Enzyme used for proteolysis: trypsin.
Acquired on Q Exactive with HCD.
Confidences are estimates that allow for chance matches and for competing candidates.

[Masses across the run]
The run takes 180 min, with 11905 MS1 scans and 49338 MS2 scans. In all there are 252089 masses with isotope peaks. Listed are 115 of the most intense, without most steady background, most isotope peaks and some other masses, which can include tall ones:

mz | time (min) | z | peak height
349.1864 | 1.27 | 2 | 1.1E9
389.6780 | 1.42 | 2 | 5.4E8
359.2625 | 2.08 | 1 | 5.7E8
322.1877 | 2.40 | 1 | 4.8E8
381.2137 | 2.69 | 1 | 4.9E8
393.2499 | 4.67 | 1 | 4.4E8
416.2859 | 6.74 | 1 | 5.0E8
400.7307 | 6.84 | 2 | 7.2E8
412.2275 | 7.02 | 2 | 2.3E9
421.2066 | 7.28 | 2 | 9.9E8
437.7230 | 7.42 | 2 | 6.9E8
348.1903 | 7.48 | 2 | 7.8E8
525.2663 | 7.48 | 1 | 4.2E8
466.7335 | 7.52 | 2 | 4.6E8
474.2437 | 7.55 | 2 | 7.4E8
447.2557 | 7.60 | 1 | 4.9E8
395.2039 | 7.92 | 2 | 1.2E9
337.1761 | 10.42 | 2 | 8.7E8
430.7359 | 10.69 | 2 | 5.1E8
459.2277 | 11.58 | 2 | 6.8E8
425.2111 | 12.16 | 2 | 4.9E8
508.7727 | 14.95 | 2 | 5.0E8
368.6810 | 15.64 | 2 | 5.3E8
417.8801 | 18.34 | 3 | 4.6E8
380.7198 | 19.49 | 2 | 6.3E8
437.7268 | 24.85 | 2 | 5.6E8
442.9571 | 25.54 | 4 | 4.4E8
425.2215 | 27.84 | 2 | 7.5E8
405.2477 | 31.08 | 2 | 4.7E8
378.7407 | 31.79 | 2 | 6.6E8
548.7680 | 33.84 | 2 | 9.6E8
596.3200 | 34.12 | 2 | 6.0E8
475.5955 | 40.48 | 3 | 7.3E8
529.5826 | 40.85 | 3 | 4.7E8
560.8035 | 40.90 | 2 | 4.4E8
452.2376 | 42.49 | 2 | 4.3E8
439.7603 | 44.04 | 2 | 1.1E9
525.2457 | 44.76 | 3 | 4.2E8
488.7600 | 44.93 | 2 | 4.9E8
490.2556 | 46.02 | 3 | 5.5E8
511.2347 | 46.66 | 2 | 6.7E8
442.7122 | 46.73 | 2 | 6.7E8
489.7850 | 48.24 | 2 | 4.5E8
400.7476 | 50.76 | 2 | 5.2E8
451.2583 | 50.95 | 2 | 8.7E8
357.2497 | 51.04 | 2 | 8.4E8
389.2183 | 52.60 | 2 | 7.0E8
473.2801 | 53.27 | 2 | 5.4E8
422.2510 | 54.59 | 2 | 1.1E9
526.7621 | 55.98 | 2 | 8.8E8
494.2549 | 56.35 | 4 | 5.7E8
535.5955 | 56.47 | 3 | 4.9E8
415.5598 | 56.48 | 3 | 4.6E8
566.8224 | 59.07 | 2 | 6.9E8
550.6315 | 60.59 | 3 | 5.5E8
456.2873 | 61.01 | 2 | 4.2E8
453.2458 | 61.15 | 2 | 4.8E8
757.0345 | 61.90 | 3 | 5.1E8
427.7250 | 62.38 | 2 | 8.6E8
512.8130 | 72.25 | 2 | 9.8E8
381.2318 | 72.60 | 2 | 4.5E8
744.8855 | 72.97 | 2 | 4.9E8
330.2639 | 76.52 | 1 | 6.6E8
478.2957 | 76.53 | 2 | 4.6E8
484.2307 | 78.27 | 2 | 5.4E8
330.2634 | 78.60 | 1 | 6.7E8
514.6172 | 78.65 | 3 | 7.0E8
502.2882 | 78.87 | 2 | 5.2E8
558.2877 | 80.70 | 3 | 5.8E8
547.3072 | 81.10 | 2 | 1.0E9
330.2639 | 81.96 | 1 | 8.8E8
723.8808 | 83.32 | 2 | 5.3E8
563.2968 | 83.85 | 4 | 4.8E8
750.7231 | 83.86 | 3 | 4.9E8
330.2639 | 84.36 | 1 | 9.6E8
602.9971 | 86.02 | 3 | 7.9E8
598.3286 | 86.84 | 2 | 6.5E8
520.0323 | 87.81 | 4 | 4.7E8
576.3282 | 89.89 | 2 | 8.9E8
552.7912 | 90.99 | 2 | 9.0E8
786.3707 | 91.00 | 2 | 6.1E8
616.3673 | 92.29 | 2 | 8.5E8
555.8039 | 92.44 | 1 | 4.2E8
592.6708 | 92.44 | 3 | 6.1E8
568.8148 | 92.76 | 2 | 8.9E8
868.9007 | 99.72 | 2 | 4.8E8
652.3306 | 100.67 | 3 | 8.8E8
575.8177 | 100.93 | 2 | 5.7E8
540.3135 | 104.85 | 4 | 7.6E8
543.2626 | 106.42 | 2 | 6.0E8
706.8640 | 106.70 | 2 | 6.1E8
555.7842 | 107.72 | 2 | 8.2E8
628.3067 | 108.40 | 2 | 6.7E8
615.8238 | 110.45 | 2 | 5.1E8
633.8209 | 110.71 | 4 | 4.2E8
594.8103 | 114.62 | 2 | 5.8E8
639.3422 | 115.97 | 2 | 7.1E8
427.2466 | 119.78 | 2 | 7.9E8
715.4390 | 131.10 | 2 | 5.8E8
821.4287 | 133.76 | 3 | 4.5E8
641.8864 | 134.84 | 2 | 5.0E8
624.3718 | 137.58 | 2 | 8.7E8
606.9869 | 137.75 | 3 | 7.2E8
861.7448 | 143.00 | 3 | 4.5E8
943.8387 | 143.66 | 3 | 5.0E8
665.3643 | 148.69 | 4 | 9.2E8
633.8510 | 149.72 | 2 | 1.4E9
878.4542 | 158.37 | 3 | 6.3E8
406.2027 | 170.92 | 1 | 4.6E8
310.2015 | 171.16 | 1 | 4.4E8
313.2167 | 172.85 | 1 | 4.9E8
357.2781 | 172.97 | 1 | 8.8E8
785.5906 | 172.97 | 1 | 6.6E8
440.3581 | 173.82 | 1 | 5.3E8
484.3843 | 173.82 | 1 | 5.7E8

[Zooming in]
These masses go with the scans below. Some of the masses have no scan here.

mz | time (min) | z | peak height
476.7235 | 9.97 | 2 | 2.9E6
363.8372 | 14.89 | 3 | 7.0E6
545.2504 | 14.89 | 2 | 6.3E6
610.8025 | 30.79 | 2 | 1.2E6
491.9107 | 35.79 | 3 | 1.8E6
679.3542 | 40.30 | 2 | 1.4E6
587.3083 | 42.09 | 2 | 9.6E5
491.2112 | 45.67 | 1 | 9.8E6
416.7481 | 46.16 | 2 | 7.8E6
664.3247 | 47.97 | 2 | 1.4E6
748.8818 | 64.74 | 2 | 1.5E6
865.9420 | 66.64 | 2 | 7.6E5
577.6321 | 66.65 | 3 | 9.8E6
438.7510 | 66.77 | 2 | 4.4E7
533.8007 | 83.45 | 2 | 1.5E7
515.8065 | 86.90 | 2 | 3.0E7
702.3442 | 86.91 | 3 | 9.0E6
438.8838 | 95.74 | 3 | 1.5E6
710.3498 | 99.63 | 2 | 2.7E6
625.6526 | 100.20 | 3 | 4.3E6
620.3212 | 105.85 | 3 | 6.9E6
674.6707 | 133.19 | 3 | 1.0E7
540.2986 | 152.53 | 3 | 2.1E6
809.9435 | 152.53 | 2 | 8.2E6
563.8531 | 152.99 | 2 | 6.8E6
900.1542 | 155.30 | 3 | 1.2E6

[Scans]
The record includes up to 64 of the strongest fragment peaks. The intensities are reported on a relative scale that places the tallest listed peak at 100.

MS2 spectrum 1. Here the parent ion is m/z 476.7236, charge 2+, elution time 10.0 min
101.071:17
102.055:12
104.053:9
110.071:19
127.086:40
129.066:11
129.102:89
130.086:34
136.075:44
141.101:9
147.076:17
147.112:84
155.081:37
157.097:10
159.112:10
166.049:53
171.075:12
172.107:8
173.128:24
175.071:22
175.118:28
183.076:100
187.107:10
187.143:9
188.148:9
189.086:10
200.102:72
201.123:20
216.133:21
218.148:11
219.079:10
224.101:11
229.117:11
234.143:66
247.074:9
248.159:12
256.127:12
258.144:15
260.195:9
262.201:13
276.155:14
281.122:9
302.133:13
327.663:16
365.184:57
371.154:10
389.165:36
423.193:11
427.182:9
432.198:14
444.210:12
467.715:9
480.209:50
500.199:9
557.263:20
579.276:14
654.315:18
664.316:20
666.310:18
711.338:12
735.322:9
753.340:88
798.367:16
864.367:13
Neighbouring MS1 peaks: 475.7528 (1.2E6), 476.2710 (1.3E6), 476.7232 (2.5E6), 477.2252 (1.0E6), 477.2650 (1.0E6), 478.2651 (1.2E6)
Peak assignments: 147.112 (y1); 234.143 (y2); 365.184 (y3); 480.209 (y4); 579.276 (y5); 666.310 (y6); 753.340 (y7); 200.102 (b2); 129.102 (y1-H2O); 130.086 (y1-NH3); 216.133 (y2-H2O); 864.367 (y8-NH3); 432.198 (y8-H2O++); 183.076 (b2-NH3); 172.107 (a2); 467.715 (precursor-H2O++); 147.076 (SS-CO internal); 159.112 (SV-CO internal); 175.071 (SS internal); 187.107 (SV internal); 219.079 (MS internal); 247.074 (DM internal); 302.133 (SVD internal); 389.165 (SSVD internal); 101.071 (imm Q); 104.053 (imm M)
First choice: AQSSVDMSK [99%]

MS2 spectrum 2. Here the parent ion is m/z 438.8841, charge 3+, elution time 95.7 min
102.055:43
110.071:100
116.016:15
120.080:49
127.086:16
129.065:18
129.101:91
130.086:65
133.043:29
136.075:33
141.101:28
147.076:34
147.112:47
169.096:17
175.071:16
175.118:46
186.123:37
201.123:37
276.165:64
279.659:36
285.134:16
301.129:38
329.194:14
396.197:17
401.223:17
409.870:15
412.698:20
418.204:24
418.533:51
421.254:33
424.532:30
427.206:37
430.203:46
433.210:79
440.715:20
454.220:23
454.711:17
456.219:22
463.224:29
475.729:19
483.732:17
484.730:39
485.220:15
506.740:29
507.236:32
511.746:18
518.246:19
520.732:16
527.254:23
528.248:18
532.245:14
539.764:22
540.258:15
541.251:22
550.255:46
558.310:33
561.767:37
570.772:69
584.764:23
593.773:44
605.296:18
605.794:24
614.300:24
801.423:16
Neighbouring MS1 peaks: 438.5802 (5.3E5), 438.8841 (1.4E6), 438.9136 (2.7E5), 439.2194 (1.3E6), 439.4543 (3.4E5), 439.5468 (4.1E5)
Peak assignments: nothing assigned
First choice: unidentified

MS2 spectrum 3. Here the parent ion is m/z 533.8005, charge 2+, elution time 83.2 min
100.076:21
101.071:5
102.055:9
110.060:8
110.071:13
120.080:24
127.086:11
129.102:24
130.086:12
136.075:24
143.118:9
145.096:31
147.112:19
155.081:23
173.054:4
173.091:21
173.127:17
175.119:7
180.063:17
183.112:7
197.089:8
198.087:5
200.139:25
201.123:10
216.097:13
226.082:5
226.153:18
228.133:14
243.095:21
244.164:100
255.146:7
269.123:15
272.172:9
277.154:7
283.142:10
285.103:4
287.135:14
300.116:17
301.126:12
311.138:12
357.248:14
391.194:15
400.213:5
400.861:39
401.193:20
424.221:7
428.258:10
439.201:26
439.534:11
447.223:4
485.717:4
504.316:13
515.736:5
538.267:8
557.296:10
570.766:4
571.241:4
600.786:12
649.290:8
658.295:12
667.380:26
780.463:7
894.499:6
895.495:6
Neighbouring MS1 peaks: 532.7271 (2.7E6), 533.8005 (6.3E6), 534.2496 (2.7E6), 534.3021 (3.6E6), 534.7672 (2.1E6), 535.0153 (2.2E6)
Peak assignments: 147.112 (y1); 244.164 (y2); 357.248 (y3); 504.316 (y4); 667.380 (y5); 780.463 (y6); 894.499 (y7); 173.091 (b2); 287.135 (b3); 400.213 (b4); 129.102 (y1-H2O); 130.086 (y1-NH3); 226.153 (y2-H2O); 155.081 (b2-H2O); 269.123 (b3-H2O); 145.096 (a2); 391.194 (NIY internal); 424.221 (IYF internal); 538.267 (NIYF internal); 120.080 (imm F); 136.075 (imm Y); 895.495 (y7 13C)
First choice: ATNIYFLPK [99%]

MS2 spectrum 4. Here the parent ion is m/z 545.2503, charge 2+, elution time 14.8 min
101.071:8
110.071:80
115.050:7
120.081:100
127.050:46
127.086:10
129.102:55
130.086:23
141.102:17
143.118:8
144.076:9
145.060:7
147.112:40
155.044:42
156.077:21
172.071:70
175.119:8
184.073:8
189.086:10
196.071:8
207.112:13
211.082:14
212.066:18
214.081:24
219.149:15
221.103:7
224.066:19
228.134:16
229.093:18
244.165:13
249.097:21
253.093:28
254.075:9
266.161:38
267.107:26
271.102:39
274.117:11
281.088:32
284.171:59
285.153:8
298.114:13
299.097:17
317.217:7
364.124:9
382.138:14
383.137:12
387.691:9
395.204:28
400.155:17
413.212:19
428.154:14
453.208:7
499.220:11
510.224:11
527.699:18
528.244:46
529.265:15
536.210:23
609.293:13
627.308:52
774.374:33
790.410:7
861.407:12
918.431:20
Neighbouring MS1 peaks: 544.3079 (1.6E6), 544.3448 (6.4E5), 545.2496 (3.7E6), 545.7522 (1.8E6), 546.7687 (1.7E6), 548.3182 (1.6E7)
Peak assignments: 147.112 (y1); 284.171 (y2); 413.212 (y3); 528.244 (y4); 627.308 (y5); 774.374 (y6); 387.691 (y6++); 861.407 (y7); 918.431 (y8); 172.071 (b2); 229.093 (b3); 129.102 (y1-H2O); 130.086 (y1-NH3); 266.161 (y2-H2O); 395.204 (y3-H2O); 510.224 (y4-H2O); 609.293 (y5-H2O); 155.044 (b2-NH3); 211.082 (b3-H2O); 212.066 (b3-NH3); 298.114 (b4-H2O); 299.097 (b4-NH3); 144.076 (a2); 127.050 (GS-H2O internal); 145.060 (GS internal); 249.097 (EH-H2O internal); 267.107 (EH internal); 110.071 (imm H); 120.081 (imm F)
First choice: GNGSFVDEHK [99%]

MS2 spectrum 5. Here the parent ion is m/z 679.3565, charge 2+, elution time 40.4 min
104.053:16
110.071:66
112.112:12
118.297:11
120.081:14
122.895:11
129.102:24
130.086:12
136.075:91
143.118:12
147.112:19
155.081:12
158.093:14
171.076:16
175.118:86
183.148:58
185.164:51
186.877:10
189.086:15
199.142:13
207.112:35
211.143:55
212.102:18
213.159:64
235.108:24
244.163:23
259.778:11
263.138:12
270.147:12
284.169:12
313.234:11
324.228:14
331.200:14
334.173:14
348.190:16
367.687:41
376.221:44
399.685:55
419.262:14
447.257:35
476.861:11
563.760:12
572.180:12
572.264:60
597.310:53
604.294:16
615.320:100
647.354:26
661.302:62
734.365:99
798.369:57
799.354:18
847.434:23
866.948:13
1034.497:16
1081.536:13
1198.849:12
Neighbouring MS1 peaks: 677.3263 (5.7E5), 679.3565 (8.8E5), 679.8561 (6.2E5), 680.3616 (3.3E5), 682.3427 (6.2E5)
Peak assignments: nothing assigned
First choice: unidentified

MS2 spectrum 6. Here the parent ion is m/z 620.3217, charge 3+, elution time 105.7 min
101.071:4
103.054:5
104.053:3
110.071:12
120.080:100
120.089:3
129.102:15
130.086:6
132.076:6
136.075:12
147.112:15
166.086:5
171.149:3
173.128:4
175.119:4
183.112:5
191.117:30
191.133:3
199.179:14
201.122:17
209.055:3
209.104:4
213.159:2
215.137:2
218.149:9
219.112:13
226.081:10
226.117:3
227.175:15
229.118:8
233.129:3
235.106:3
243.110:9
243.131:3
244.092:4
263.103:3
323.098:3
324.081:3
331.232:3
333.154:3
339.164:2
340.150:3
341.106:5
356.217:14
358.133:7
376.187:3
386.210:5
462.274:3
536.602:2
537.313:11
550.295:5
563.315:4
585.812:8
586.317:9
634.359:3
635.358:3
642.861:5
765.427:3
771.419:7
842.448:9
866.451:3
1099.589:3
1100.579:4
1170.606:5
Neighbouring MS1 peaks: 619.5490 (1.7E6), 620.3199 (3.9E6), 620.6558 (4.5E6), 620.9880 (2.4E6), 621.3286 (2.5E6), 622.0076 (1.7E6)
Peak assignments: 147.112 (y1); 218.149 (y2); 331.232 (y3); 462.274 (y4); 563.315 (y5); 634.359 (y6); 771.419 (y7); 386.210 (y7++); 842.448 (y8); 1099.589 (y11); 550.295 (y11++); 585.812 (y12++); 219.112 (b2); 333.154 (b3); 129.102 (y1-H2O); 130.086 (y1-NH3); 201.122 (y2-NH3); 191.117 (a2); 209.104 (AH internal); 229.118 (DI internal); 243.110 (NQ internal); 244.092 (QD internal); 358.133 (NQD internal); 101.071 (imm Q); 104.053 (imm M); 110.071 (imm H); 120.080 (imm F); 586.317 (y12++ 13C)
First choice: FANQDIAGSIAHATMLAK [99%]

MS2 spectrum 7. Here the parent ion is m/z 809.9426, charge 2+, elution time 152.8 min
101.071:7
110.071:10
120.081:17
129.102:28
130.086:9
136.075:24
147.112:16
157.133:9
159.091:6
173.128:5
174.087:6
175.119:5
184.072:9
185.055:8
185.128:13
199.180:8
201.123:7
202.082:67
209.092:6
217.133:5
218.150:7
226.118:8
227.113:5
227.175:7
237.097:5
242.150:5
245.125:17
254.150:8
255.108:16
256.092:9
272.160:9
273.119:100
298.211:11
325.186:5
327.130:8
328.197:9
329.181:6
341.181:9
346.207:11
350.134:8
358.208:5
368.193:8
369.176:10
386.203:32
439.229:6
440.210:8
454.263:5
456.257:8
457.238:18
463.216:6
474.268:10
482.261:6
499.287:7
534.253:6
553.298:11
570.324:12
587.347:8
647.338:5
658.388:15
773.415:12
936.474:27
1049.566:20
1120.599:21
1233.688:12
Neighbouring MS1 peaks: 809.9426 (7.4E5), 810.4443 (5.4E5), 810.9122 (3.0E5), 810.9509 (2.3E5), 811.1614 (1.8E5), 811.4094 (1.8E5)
Peak assignments: 147.112 (y1); 218.150 (y2); 346.207 (y3); 474.268 (y4); 587.347 (y5); 658.388 (y6); 773.415 (y7); 936.474 (y8); 1049.566 (y9); 1120.599 (y10); 1233.688 (y11); 202.082 (b2); 273.119 (b3); 386.203 (b4); 499.287 (b5); 570.324 (b6); 129.102 (y1-H2O); 130.086 (y1-NH3); 201.123 (y2-NH3); 328.197 (y3-H2O); 329.181 (y3-NH3); 456.257 (y4-H2O); 457.238 (y4-NH3); 184.072 (b2-H2O); 185.055 (b2-NH3); 255.108 (b3-H2O); 256.092 (b3-NH3); 368.193 (b4-H2O); 369.176 (b4-NH3); 482.261 (b5-NH3); 553.298 (b6-NH3); 174.087 (a2); 245.125 (a3); 358.208 (a4); 157.133 (AL-CO internal); 185.128 (AL internal); 199.180 (LL-CO internal); 227.175 (LL internal); 242.150 (LQ internal); 254.150 (SAL-H2O internal); 272.160 (SAL internal); 298.211 (ALL internal); 350.134 (YDA internal); 463.216 (AIYD internal); 101.071 (imm Q); 136.075 (imm Y)
First choice: NSALLAIYDALQQAK [99%]

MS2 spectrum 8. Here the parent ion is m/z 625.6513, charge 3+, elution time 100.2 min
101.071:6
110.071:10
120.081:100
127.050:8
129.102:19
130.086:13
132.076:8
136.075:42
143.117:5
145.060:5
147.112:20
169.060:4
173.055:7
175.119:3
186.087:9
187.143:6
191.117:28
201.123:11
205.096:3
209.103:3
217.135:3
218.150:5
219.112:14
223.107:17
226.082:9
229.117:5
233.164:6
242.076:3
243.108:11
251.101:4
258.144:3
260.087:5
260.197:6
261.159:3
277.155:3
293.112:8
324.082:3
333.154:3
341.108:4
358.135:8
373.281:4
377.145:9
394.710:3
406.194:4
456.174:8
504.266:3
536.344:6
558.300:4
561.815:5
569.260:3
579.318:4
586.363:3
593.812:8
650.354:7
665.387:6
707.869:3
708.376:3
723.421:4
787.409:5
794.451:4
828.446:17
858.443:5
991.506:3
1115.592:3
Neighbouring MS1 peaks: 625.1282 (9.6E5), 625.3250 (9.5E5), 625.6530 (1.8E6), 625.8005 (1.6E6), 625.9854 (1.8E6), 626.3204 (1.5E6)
Against scan 6, the neutral mass is about 15.99 Da heavier. Recurring here: scan 6's b2, b3, y1 and y2. Moved by the same mass: scan 6's y5 to 579.318, y6 to 650.354, y7 to 787.409, y8 to 858.443, y11 to 1115.592.
Peak assignments: 147.112 (y1); 218.150 (y2); 579.318 (y5); 650.354 (y6); 787.409 (y7); 858.443 (y8); 1115.592 (y11); 558.300 (y11++); 593.812 (y12++); 707.869 (y14++); 219.112 (b2); 333.154 (b3); 129.102 (y1-H2O); 130.086 (y1-NH3); 201.123 (y2-NH3); 794.451 (y8-CH4SO); 561.815 (y12-CH4SO++); 191.117 (a2); 127.050 (GS-H2O internal); 145.060 (GS internal); 186.087 (AN internal); 209.103 (AH internal); 229.117 (DI internal); 243.108 (NQ internal); 258.144 (GSI internal); 358.135 (NQD internal); 101.071 (imm Q); 110.071 (imm H); 120.081 (imm F); 708.376 (y14++ 13C)
First choice: FANQDIAGSIAHATM[Oxidation]LAK [99%]

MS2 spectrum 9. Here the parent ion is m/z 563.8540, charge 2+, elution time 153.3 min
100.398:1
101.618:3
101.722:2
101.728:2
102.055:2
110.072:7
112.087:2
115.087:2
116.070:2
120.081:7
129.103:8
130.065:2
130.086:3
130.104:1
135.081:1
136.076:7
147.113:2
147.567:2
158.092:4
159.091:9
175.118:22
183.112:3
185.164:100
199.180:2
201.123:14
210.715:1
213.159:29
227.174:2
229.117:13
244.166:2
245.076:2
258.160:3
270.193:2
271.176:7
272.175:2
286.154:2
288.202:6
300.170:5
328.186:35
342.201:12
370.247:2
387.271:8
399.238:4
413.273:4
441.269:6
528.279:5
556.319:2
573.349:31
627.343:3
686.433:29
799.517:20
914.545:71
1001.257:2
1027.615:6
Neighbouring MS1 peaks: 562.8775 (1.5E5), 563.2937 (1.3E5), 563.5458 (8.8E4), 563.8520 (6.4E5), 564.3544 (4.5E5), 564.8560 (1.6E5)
Peak assignments: 175.118 (y1); 288.202 (y2); 387.271 (y3); 573.349 (y4); 686.433 (y5); 799.517 (y6); 914.545 (y7); 213.159 (b2); 328.186 (b3); 441.269 (b4); 158.092 (y1-NH3); 270.193 (y2-H2O); 271.176 (y2-NH3); 370.247 (y3-NH3); 556.319 (y4-NH3); 185.164 (a2); 413.273 (a4); 199.180 (IL-CO internal); 201.123 (ID-CO internal); 227.174 (IL internal); 229.117 (ID internal); 258.160 (WV-CO internal); 272.175 (LW-CO internal); 286.154 (WV internal); 300.170 (LW internal); 342.201 (IDI internal); 399.238 (LWV internal); 528.279 (DILW internal); 112.087 (imm R-NH3); 159.091 (imm W)
First choice: VIDILWVLR [99%]

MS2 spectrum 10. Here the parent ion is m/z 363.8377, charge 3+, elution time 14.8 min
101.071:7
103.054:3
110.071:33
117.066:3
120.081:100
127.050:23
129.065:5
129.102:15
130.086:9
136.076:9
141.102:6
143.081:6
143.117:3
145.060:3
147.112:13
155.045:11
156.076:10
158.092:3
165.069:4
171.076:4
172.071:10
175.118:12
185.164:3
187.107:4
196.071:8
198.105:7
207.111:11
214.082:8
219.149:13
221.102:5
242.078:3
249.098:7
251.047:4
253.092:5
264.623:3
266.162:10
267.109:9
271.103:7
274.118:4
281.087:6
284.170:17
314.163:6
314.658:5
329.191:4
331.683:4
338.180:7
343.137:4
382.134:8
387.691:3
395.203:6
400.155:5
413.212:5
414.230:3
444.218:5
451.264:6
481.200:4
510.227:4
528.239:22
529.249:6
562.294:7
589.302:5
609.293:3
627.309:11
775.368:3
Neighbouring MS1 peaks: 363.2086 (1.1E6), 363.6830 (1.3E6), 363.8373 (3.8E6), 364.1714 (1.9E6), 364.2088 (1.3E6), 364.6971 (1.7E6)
Same neutral mass as scan 4, in a different charge state and at about the same time. The peaks in common include scan 4's b2, y1, y2, y3, y4, y5 and y6++.
Peak assignments: 147.112 (y1); 284.170 (y2); 413.212 (y3); 207.111 (y3++); 528.239 (y4); 264.623 (y4++); 627.309 (y5); 387.691 (y6++); 172.071 (b2); 129.102 (y1-H2O); 130.086 (y1-NH3); 266.162 (y2-H2O); 395.203 (y3-H2O); 198.105 (y3-H2O++); 510.227 (y4-H2O); 609.293 (y5-H2O); 155.045 (b2-NH3); 117.066 (GS-CO internal); 127.050 (GS-H2O internal); 145.060 (GS internal); 249.098 (EH-H2O internal); 267.109 (EH internal); 382.134 (DEH internal); 481.200 (VDEH internal); 110.071 (imm H); 120.081 (imm F)
First choice: GNGSFVDEHK [99%]

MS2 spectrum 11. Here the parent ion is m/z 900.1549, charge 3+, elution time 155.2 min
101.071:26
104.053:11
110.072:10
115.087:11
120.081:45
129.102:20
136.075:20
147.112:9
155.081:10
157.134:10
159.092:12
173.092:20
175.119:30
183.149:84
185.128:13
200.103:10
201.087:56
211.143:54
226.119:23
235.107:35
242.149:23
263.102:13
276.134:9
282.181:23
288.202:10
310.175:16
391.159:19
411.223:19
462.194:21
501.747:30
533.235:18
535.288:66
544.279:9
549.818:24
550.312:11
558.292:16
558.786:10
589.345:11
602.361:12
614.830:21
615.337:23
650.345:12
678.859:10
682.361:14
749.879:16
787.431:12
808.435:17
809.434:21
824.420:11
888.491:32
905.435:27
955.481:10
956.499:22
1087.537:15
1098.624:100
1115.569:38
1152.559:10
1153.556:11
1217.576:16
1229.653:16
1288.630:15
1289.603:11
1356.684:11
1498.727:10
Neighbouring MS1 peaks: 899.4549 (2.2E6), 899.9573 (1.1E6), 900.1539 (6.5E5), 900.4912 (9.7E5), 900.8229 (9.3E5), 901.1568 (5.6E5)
Peak assignments: 175.119 (y1); 288.202 (y2); 602.361 (y5); 888.491 (y8); 1098.624 (y10); 549.818 (y10++); 1229.653 (y11); 615.337 (y11++); 905.435 (b8); 501.747 (b9++); 1115.569 (b10); 558.292 (b10++); 614.830 (b11++); 650.345 (b12++); 678.859 (b13++); 242.149 (IAG internal); 101.071 (imm Q); 104.053 (imm M); 120.081 (imm F)
First choice: KGVTQDEFPIIAGIMPITNASNLIR [99%]

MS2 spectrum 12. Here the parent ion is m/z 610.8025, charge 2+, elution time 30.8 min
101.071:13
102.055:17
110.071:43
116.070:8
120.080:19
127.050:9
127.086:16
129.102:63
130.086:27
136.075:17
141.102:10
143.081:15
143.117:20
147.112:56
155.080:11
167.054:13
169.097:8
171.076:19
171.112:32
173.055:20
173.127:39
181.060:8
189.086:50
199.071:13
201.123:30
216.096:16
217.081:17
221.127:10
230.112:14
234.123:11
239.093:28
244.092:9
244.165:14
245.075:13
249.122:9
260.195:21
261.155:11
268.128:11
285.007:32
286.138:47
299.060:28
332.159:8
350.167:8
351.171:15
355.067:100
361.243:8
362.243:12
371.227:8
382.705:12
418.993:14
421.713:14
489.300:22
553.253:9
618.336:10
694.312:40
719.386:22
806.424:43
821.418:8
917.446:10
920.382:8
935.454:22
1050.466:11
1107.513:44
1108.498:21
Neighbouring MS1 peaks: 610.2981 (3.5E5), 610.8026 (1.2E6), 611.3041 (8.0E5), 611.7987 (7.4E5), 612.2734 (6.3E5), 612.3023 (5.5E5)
Peak assignments: 147.112 (y1); 260.195 (y2); 489.300 (y4); 618.336 (y5); 719.386 (y6); 806.424 (y7); 935.454 (y8); 1107.513 (y10); 171.112 (b2); 286.138 (b3); 129.102 (y1-H2O); 130.086 (y1-NH3); 371.227 (y3-NH3); 917.446 (y8-H2O); 268.128 (b3-H2O); 143.117 (a2); 101.071 (imm Q); 102.055 (imm E)
First choice: IGDESTETQLK [99%]

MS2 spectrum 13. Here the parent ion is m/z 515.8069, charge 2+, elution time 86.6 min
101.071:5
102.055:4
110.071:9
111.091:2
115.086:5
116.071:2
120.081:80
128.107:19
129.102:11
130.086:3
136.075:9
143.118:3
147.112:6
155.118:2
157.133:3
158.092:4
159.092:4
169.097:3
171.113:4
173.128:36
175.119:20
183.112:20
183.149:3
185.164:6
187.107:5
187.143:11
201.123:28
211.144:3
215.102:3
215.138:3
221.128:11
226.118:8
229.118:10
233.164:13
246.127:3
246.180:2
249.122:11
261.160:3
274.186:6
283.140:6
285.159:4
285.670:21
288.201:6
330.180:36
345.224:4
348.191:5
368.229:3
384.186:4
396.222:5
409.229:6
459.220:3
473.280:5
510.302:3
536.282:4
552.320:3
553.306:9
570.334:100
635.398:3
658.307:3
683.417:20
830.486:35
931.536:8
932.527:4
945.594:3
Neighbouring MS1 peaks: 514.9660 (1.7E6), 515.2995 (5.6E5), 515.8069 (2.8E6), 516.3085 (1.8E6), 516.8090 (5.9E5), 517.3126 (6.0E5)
Peak assignments: 175.119 (y1); 288.201 (y2); 345.224 (y3); 473.280 (y4); 570.334 (y5); 285.670 (y5++); 683.417 (y6); 830.486 (y7); 931.536 (y8); 201.123 (b2); 348.191 (b3); 158.092 (y1-NH3); 553.306 (y5-NH3); 183.112 (b2-H2O); 330.180 (b3-H2O); 173.128 (a2); 143.118 (GL-CO internal); 171.113 (GL internal); 183.149 (LP-CO internal); 211.144 (LP internal); 221.128 (TF-CO internal); 226.118 (PQ internal); 233.164 (FL-CO internal); 249.122 (TF internal); 261.160 (FL internal); 283.140 (PQG internal); 396.222 (LPQG internal); 101.071 (imm Q); 120.081 (imm F)
First choice: VTFLPQGLR [99%]

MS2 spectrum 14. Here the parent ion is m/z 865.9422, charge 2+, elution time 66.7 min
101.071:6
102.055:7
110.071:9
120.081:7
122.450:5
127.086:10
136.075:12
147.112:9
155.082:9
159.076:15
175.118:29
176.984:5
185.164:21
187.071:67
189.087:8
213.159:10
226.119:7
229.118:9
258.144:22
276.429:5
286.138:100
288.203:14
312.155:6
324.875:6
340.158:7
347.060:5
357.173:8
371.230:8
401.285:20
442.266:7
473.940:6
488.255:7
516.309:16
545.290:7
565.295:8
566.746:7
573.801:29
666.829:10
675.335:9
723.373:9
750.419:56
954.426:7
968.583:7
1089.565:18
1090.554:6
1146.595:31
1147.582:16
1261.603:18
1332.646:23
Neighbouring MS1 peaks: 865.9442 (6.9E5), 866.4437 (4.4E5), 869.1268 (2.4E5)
Peak assignments: 175.118 (y1); 288.203 (y2); 401.285 (y3); 516.309 (y4); 750.419 (y6); 1089.565 (y9); 545.290 (y9++); 1146.595 (y10); 573.801 (y10++); 1261.603 (y11); 1332.646 (y12); 666.829 (y12++); 723.373 (y13++); 187.071 (b2); 286.138 (b3); 488.255 (y8-NH3++); 565.295 (y10-NH3++); 159.076 (a2); 258.144 (a3); 127.086 (GP-CO internal); 155.082 (GP internal); 185.164 (VI-CO internal); 213.159 (VI internal); 226.119 (PQ internal); 229.118 (EV internal); 340.158 (PQN internal); 357.173 (IADG internal); 101.071 (imm Q); 102.055 (imm E); 110.071 (imm H)
First choice: GEVIADGPQNPHDILR [99%]

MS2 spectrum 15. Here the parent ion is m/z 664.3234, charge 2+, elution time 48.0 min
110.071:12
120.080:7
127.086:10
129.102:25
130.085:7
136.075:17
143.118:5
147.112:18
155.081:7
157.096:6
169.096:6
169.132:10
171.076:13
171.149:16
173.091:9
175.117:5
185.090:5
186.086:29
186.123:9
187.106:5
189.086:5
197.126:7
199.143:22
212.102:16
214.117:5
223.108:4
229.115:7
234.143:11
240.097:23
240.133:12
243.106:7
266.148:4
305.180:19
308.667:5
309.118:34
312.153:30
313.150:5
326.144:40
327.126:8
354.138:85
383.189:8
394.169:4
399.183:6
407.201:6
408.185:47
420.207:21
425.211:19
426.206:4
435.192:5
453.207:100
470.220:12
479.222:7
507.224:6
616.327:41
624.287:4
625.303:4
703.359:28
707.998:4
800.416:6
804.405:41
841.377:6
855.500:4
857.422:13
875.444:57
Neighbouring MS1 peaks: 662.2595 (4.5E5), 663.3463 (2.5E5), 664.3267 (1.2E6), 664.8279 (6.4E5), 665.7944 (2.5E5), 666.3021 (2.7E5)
Peak assignments: 147.112 (y1); 234.143 (y2); 305.180 (y3); 420.207 (y4); 616.327 (y6); 703.359 (y7); 804.405 (y8); 875.444 (y9); 240.097 (b3); 354.138 (b4); 453.207 (b5); 129.102 (y1-H2O); 130.085 (y1-NH3); 435.192 (b5-H2O); 212.102 (a3); 326.144 (a4); 425.211 (a5); 155.081 (AT-H2O internal); 157.096 (SP-CO internal); 169.132 (PV-CO internal); 171.076 (TS-H2O internal); 173.091 (AT internal); 185.090 (SP internal); 186.086 (AN internal); 186.123 (NV-CO internal); 189.086 (TS internal); 197.126 (PV internal); 214.117 (NV internal); 243.106 (GAN internal); 312.153 (PVD internal); 383.189 (PVDA internal); 399.183 (SPVD internal); 470.220 (PVDAS internal)
First choice: [Gln->pyro-Glu]-QGANVATSPVDASK [99%]

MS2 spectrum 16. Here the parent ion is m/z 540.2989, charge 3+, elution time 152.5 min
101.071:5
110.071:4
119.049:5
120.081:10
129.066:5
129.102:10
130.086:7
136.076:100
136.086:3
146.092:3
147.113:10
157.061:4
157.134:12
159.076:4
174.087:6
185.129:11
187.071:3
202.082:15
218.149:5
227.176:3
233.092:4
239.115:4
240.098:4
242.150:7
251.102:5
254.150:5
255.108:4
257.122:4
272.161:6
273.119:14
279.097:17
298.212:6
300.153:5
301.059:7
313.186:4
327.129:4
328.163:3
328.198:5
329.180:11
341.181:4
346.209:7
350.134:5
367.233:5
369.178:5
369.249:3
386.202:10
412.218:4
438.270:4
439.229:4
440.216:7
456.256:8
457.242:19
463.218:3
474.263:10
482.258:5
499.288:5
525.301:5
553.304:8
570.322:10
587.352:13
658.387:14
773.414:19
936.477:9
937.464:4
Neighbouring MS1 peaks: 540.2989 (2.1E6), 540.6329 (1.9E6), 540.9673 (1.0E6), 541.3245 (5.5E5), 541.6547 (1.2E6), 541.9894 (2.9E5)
Same neutral mass as scan 7, at another charge and at about the same time. The peaks in common include that scan's y1, y2, y3, y4, y5, y6, y7 and y8.
Peak assignments: 147.113 (y1); 218.149 (y2); 346.209 (y3); 474.263 (y4); 587.352 (y5); 658.387 (y6); 773.414 (y7); 936.477 (y8); 202.082 (b2); 273.119 (b3); 386.202 (b4); 499.288 (b5); 570.322 (b6); 129.102 (y1-H2O); 130.086 (y1-NH3); 328.198 (y3-H2O); 329.180 (y3-NH3); 456.256 (y4-H2O); 457.242 (y4-NH3); 255.108 (b3-H2O); 369.178 (b4-NH3); 482.258 (b5-NH3); 174.087 (a2); 157.134 (AL-CO internal); 159.076 (SA internal); 185.129 (AL internal); 187.071 (DA internal); 227.176 (LL internal); 242.150 (LQ internal); 251.102 (YD-CO internal); 254.150 (SAL-H2O internal); 257.122 (QQ internal); 272.161 (SAL internal); 279.097 (YD internal); 298.212 (ALL internal); 300.153 (DAL internal); 313.186 (ALQ internal); 328.163 (QQA internal); 350.134 (YDA internal); 369.249 (ALLA internal); 463.218 (AIYD internal); 101.071 (imm Q); 136.076 (imm Y)
First choice: NSALLAIYDALQQAK [99%]

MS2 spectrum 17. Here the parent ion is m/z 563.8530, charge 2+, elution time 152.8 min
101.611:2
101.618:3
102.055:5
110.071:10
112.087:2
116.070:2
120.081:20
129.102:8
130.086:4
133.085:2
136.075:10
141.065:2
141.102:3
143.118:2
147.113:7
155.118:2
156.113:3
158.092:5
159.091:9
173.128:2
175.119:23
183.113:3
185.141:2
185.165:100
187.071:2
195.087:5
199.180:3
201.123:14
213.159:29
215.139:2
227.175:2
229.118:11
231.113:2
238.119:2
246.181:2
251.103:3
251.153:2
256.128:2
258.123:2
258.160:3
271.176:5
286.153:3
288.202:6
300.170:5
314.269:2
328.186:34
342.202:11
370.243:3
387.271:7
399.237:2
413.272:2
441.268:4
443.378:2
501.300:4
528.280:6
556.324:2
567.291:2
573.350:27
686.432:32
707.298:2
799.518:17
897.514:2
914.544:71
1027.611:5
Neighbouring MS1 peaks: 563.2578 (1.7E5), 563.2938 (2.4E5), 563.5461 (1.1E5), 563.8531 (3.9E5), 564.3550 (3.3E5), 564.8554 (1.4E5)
The same precursor as scan 9. The peaks in common include scan 9's b4, y1, y2, y3, y4, y5, y6 and y7.
Peak assignments: 175.119 (y1); 288.202 (y2); 387.271 (y3); 573.350 (y4); 686.432 (y5); 799.518 (y6); 914.544 (y7); 213.159 (b2); 328.186 (b3); 441.268 (b4); 158.092 (y1-NH3); 271.176 (y2-NH3); 370.243 (y3-NH3); 556.324 (y4-NH3); 897.514 (y7-NH3); 185.165 (a2); 413.272 (a4); 199.180 (IL-CO internal); 201.123 (ID-CO internal); 227.175 (IL internal); 229.118 (ID internal); 258.160 (WV-CO internal); 286.153 (WV internal); 300.170 (LW internal); 342.202 (IDI internal); 399.237 (LWV internal); 528.280 (DILW internal); 112.087 (imm R-NH3); 159.091 (imm W)
First choice: VIDILWVLR [99%]

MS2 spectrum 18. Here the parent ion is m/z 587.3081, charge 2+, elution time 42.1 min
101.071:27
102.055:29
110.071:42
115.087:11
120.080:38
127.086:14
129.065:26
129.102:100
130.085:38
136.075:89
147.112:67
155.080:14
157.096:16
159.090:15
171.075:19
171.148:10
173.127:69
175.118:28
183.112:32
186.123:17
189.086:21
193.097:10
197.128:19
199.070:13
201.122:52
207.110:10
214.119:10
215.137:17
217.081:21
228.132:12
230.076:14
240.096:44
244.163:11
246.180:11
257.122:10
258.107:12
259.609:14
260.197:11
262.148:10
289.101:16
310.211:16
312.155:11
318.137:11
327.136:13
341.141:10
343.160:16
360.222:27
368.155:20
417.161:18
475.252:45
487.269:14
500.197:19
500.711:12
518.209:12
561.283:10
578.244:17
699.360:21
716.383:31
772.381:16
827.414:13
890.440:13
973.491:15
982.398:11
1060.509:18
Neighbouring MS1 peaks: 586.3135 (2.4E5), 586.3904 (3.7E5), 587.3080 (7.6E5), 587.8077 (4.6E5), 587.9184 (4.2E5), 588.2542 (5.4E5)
Peak assignments: 147.112 (y1); 246.180 (y2); 360.222 (y3); 475.252 (y4); 716.383 (y6); 973.491 (y8); 1060.509 (y9); 201.122 (b2); 699.360 (b6); 129.102 (y1-H2O); 130.085 (y1-NH3); 827.414 (y7-NH3); 183.112 (b2-H2O); 312.155 (b3-H2O); 173.127 (a2); 343.160 (LDN internal); 101.071 (imm Q); 102.055 (imm E)
First choice: LSEQQLDNVK [99%]

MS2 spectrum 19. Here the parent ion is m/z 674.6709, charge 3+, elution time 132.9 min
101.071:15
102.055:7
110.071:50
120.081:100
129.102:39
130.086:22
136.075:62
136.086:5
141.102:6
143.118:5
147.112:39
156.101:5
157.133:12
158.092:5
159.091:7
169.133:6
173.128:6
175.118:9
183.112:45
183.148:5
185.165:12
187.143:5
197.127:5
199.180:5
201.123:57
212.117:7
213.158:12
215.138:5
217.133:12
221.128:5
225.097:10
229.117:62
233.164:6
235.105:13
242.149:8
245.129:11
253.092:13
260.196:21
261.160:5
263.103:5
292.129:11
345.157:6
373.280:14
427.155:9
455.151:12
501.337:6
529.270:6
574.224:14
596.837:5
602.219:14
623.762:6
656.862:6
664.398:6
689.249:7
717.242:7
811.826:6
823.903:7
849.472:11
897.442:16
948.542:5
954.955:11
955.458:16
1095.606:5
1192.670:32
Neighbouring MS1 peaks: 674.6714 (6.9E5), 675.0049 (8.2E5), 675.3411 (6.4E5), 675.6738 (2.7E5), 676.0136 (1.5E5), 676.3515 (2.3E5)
Peak assignments: 147.112 (y1); 260.196 (y2); 373.280 (y3); 187.143 (y3++); 501.337 (y4); 664.398 (y5); 849.472 (y7); 948.542 (y8); 1095.606 (y9); 1192.670 (y10); 596.837 (y10++); 823.903 (y14++); 897.442 (y15++); 954.955 (y16++); 229.117 (b2); 129.102 (y1-H2O); 130.086 (y1-NH3); 656.862 (y11-NH3++); 201.123 (a2); 217.133 (PF-CO internal); 225.097 (DH-CO internal); 235.105 (FS internal); 242.149 (QL internal); 245.129 (PF internal); 253.092 (DH internal); 263.103 (DF internal); 292.129 (YQ internal); 455.151 (SDDH internal); 529.270 (PFVNA internal); 101.071 (imm Q); 110.071 (imm H); 120.081 (imm F); 136.075 (imm Y); 955.458 (y16++ 13C)
First choice: IDFSDDHPFVNAYQLLK [99%]

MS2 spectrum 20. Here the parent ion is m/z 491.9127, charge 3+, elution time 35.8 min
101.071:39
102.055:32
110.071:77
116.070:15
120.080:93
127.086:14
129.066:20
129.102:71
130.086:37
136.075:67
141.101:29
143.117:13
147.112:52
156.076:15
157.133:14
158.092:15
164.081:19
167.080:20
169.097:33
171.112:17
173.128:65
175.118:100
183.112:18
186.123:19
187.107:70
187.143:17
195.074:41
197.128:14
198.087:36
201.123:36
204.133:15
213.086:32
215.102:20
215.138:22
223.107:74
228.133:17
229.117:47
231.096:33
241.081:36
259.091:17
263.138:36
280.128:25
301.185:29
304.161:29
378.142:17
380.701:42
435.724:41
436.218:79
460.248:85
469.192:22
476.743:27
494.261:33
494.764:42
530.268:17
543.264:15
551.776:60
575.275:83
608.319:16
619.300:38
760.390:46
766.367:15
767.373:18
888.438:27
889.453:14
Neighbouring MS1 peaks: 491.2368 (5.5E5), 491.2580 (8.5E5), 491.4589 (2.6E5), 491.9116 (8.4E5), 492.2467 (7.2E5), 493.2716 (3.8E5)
Peak assignments: 175.118 (y1); 304.161 (y2); 460.248 (y4); 575.275 (y5); 760.390 (y6); 380.701 (y6++); 888.438 (y7); 494.261 (y8++); 551.776 (y9++); 608.319 (y10++); 259.091 (b2); 158.092 (y1-NH3); 435.724 (y7-H2O++); 436.218 (y7-NH3++); 543.264 (y9-NH3++); 241.081 (b2-H2O); 469.192 (b4-H2O); 102.055 (a1); 231.096 (a2); 101.071 (imm Q)
First choice: EELDVQK[Carbamidomethyl]DGVER [90%]

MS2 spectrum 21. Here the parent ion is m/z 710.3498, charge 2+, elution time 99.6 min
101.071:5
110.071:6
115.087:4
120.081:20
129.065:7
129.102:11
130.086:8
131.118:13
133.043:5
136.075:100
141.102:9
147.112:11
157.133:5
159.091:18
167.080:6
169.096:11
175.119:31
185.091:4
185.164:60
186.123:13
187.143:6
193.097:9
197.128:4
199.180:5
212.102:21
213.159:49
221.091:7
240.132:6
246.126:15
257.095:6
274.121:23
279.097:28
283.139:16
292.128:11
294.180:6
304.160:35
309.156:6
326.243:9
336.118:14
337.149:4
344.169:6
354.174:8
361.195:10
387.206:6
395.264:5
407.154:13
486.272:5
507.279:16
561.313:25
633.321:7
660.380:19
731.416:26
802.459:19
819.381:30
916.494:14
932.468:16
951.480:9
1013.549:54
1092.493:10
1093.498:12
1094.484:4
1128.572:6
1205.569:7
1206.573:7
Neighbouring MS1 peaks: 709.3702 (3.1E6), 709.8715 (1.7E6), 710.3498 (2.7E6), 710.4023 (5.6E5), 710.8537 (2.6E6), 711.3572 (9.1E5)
Peak assignments: 175.119 (y1); 361.195 (y2); 561.313 (y4); 660.380 (y5); 731.416 (y6); 802.459 (y7); 916.494 (y8); 1013.549 (y9); 507.279 (y9++); 1128.572 (y10); 129.065 (b2); 292.128 (b3); 407.154 (b4); 344.169 (y2-NH3); 274.121 (b3-H2O); 101.071 (a2); 193.097 (GY-CO internal); 212.102 (PN internal); 221.091 (GY internal); 279.097 (YD internal); 283.139 (PNA internal); 336.118 (GYD internal); 354.174 (PNAA internal); 486.272 (VSLW internal); 136.075 (imm Y); 159.091 (imm W)
First choice: AGYDPNAAVSLWR [99%]

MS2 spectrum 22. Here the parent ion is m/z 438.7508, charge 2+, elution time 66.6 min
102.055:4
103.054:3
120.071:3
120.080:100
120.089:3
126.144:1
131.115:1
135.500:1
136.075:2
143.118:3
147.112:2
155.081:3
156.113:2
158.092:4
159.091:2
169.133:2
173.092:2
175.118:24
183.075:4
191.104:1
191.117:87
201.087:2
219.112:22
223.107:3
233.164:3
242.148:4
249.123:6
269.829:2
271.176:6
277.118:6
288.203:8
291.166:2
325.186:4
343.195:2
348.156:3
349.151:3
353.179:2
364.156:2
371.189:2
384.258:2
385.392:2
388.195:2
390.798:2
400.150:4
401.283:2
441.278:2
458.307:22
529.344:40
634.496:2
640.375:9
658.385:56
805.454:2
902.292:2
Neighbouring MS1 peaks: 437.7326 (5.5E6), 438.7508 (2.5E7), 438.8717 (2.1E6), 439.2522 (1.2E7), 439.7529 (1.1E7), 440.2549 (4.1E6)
Peak assignments: 175.118 (y1); 288.203 (y2); 401.283 (y3); 458.307 (y4); 529.344 (y5); 658.385 (y6); 805.454 (y7); 219.112 (b2); 348.156 (b3); 158.092 (y1-NH3); 271.176 (y2-NH3); 384.258 (y3-NH3); 441.278 (y4-NH3); 640.375 (y6-H2O); 191.117 (a2); 173.092 (EA-CO internal); 183.075 (EA-H2O internal); 201.087 (EA internal); 242.148 (AGL internal); 249.123 (FE-CO internal); 277.118 (FE internal); 371.189 (EAGL internal); 102.055 (imm E); 120.080 (imm F)
First choice: AFEAGLLR [99%]

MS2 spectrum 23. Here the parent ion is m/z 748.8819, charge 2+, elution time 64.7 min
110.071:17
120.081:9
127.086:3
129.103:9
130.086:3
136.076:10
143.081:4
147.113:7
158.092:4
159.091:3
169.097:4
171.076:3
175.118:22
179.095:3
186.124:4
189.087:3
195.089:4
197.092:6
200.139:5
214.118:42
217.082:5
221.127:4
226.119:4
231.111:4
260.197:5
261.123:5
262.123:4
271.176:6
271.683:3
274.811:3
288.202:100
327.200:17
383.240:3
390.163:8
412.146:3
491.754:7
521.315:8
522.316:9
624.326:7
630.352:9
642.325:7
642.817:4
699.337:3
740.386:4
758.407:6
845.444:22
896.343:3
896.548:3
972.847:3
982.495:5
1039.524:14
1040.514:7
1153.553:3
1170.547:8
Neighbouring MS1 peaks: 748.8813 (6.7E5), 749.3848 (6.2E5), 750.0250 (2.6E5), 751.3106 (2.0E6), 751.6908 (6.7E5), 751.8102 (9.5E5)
Peak assignments: 175.118 (y1); 288.202 (y2); 630.352 (y6); 758.407 (y7); 845.444 (y8); 982.495 (y9); 491.754 (y9++); 1039.524 (y10); 1170.547 (y11); 642.325 (y12++); 699.337 (y13++); 214.118 (b2); 327.200 (b3); 158.092 (y1-NH3); 271.176 (y2-NH3); 1153.553 (y11-NH3); 197.092 (b2-NH3); 186.124 (a2); 110.071 (imm H)
First choice: VNLMGHSQGGIDIR [99%]

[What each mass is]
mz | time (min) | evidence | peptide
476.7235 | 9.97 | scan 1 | AQSSVDMSK
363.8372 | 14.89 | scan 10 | GNGSFVDEHK
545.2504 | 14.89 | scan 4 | GNGSFVDEHK
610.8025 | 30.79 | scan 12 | IGDESTETQLK
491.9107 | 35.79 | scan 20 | EELDVQK[Carbamidomethyl]DGVER
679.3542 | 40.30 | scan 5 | not assigned
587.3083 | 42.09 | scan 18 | LSEQQLDNVK
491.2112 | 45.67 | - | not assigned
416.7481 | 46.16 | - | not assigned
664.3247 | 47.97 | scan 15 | [Gln->pyro-Glu]-QGANVATSPVDASK
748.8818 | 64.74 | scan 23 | VNLMGHSQGGIDIR
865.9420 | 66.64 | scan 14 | GEVIADGPQNPHDILR
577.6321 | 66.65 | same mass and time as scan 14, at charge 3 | GEVIADGPQNPHDILR
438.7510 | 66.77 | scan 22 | AFEAGLLR
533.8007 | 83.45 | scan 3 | ATNIYFLPK
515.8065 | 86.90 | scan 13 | VTFLPQGLR
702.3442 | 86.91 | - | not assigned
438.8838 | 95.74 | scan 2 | not assigned
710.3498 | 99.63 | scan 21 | AGYDPNAAVSLWR
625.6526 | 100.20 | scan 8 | FANQDIAGSIAHATM[Oxidation]LAK
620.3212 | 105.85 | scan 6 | FANQDIAGSIAHATMLAK
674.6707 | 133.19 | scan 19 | IDFSDDHPFVNAYQLLK
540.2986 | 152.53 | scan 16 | NSALLAIYDALQQAK
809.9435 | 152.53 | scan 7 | NSALLAIYDALQQAK
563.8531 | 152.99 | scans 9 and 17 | VIDILWVLR
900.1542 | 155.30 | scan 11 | KGVTQDEFPIIAGIMPITNASNLIR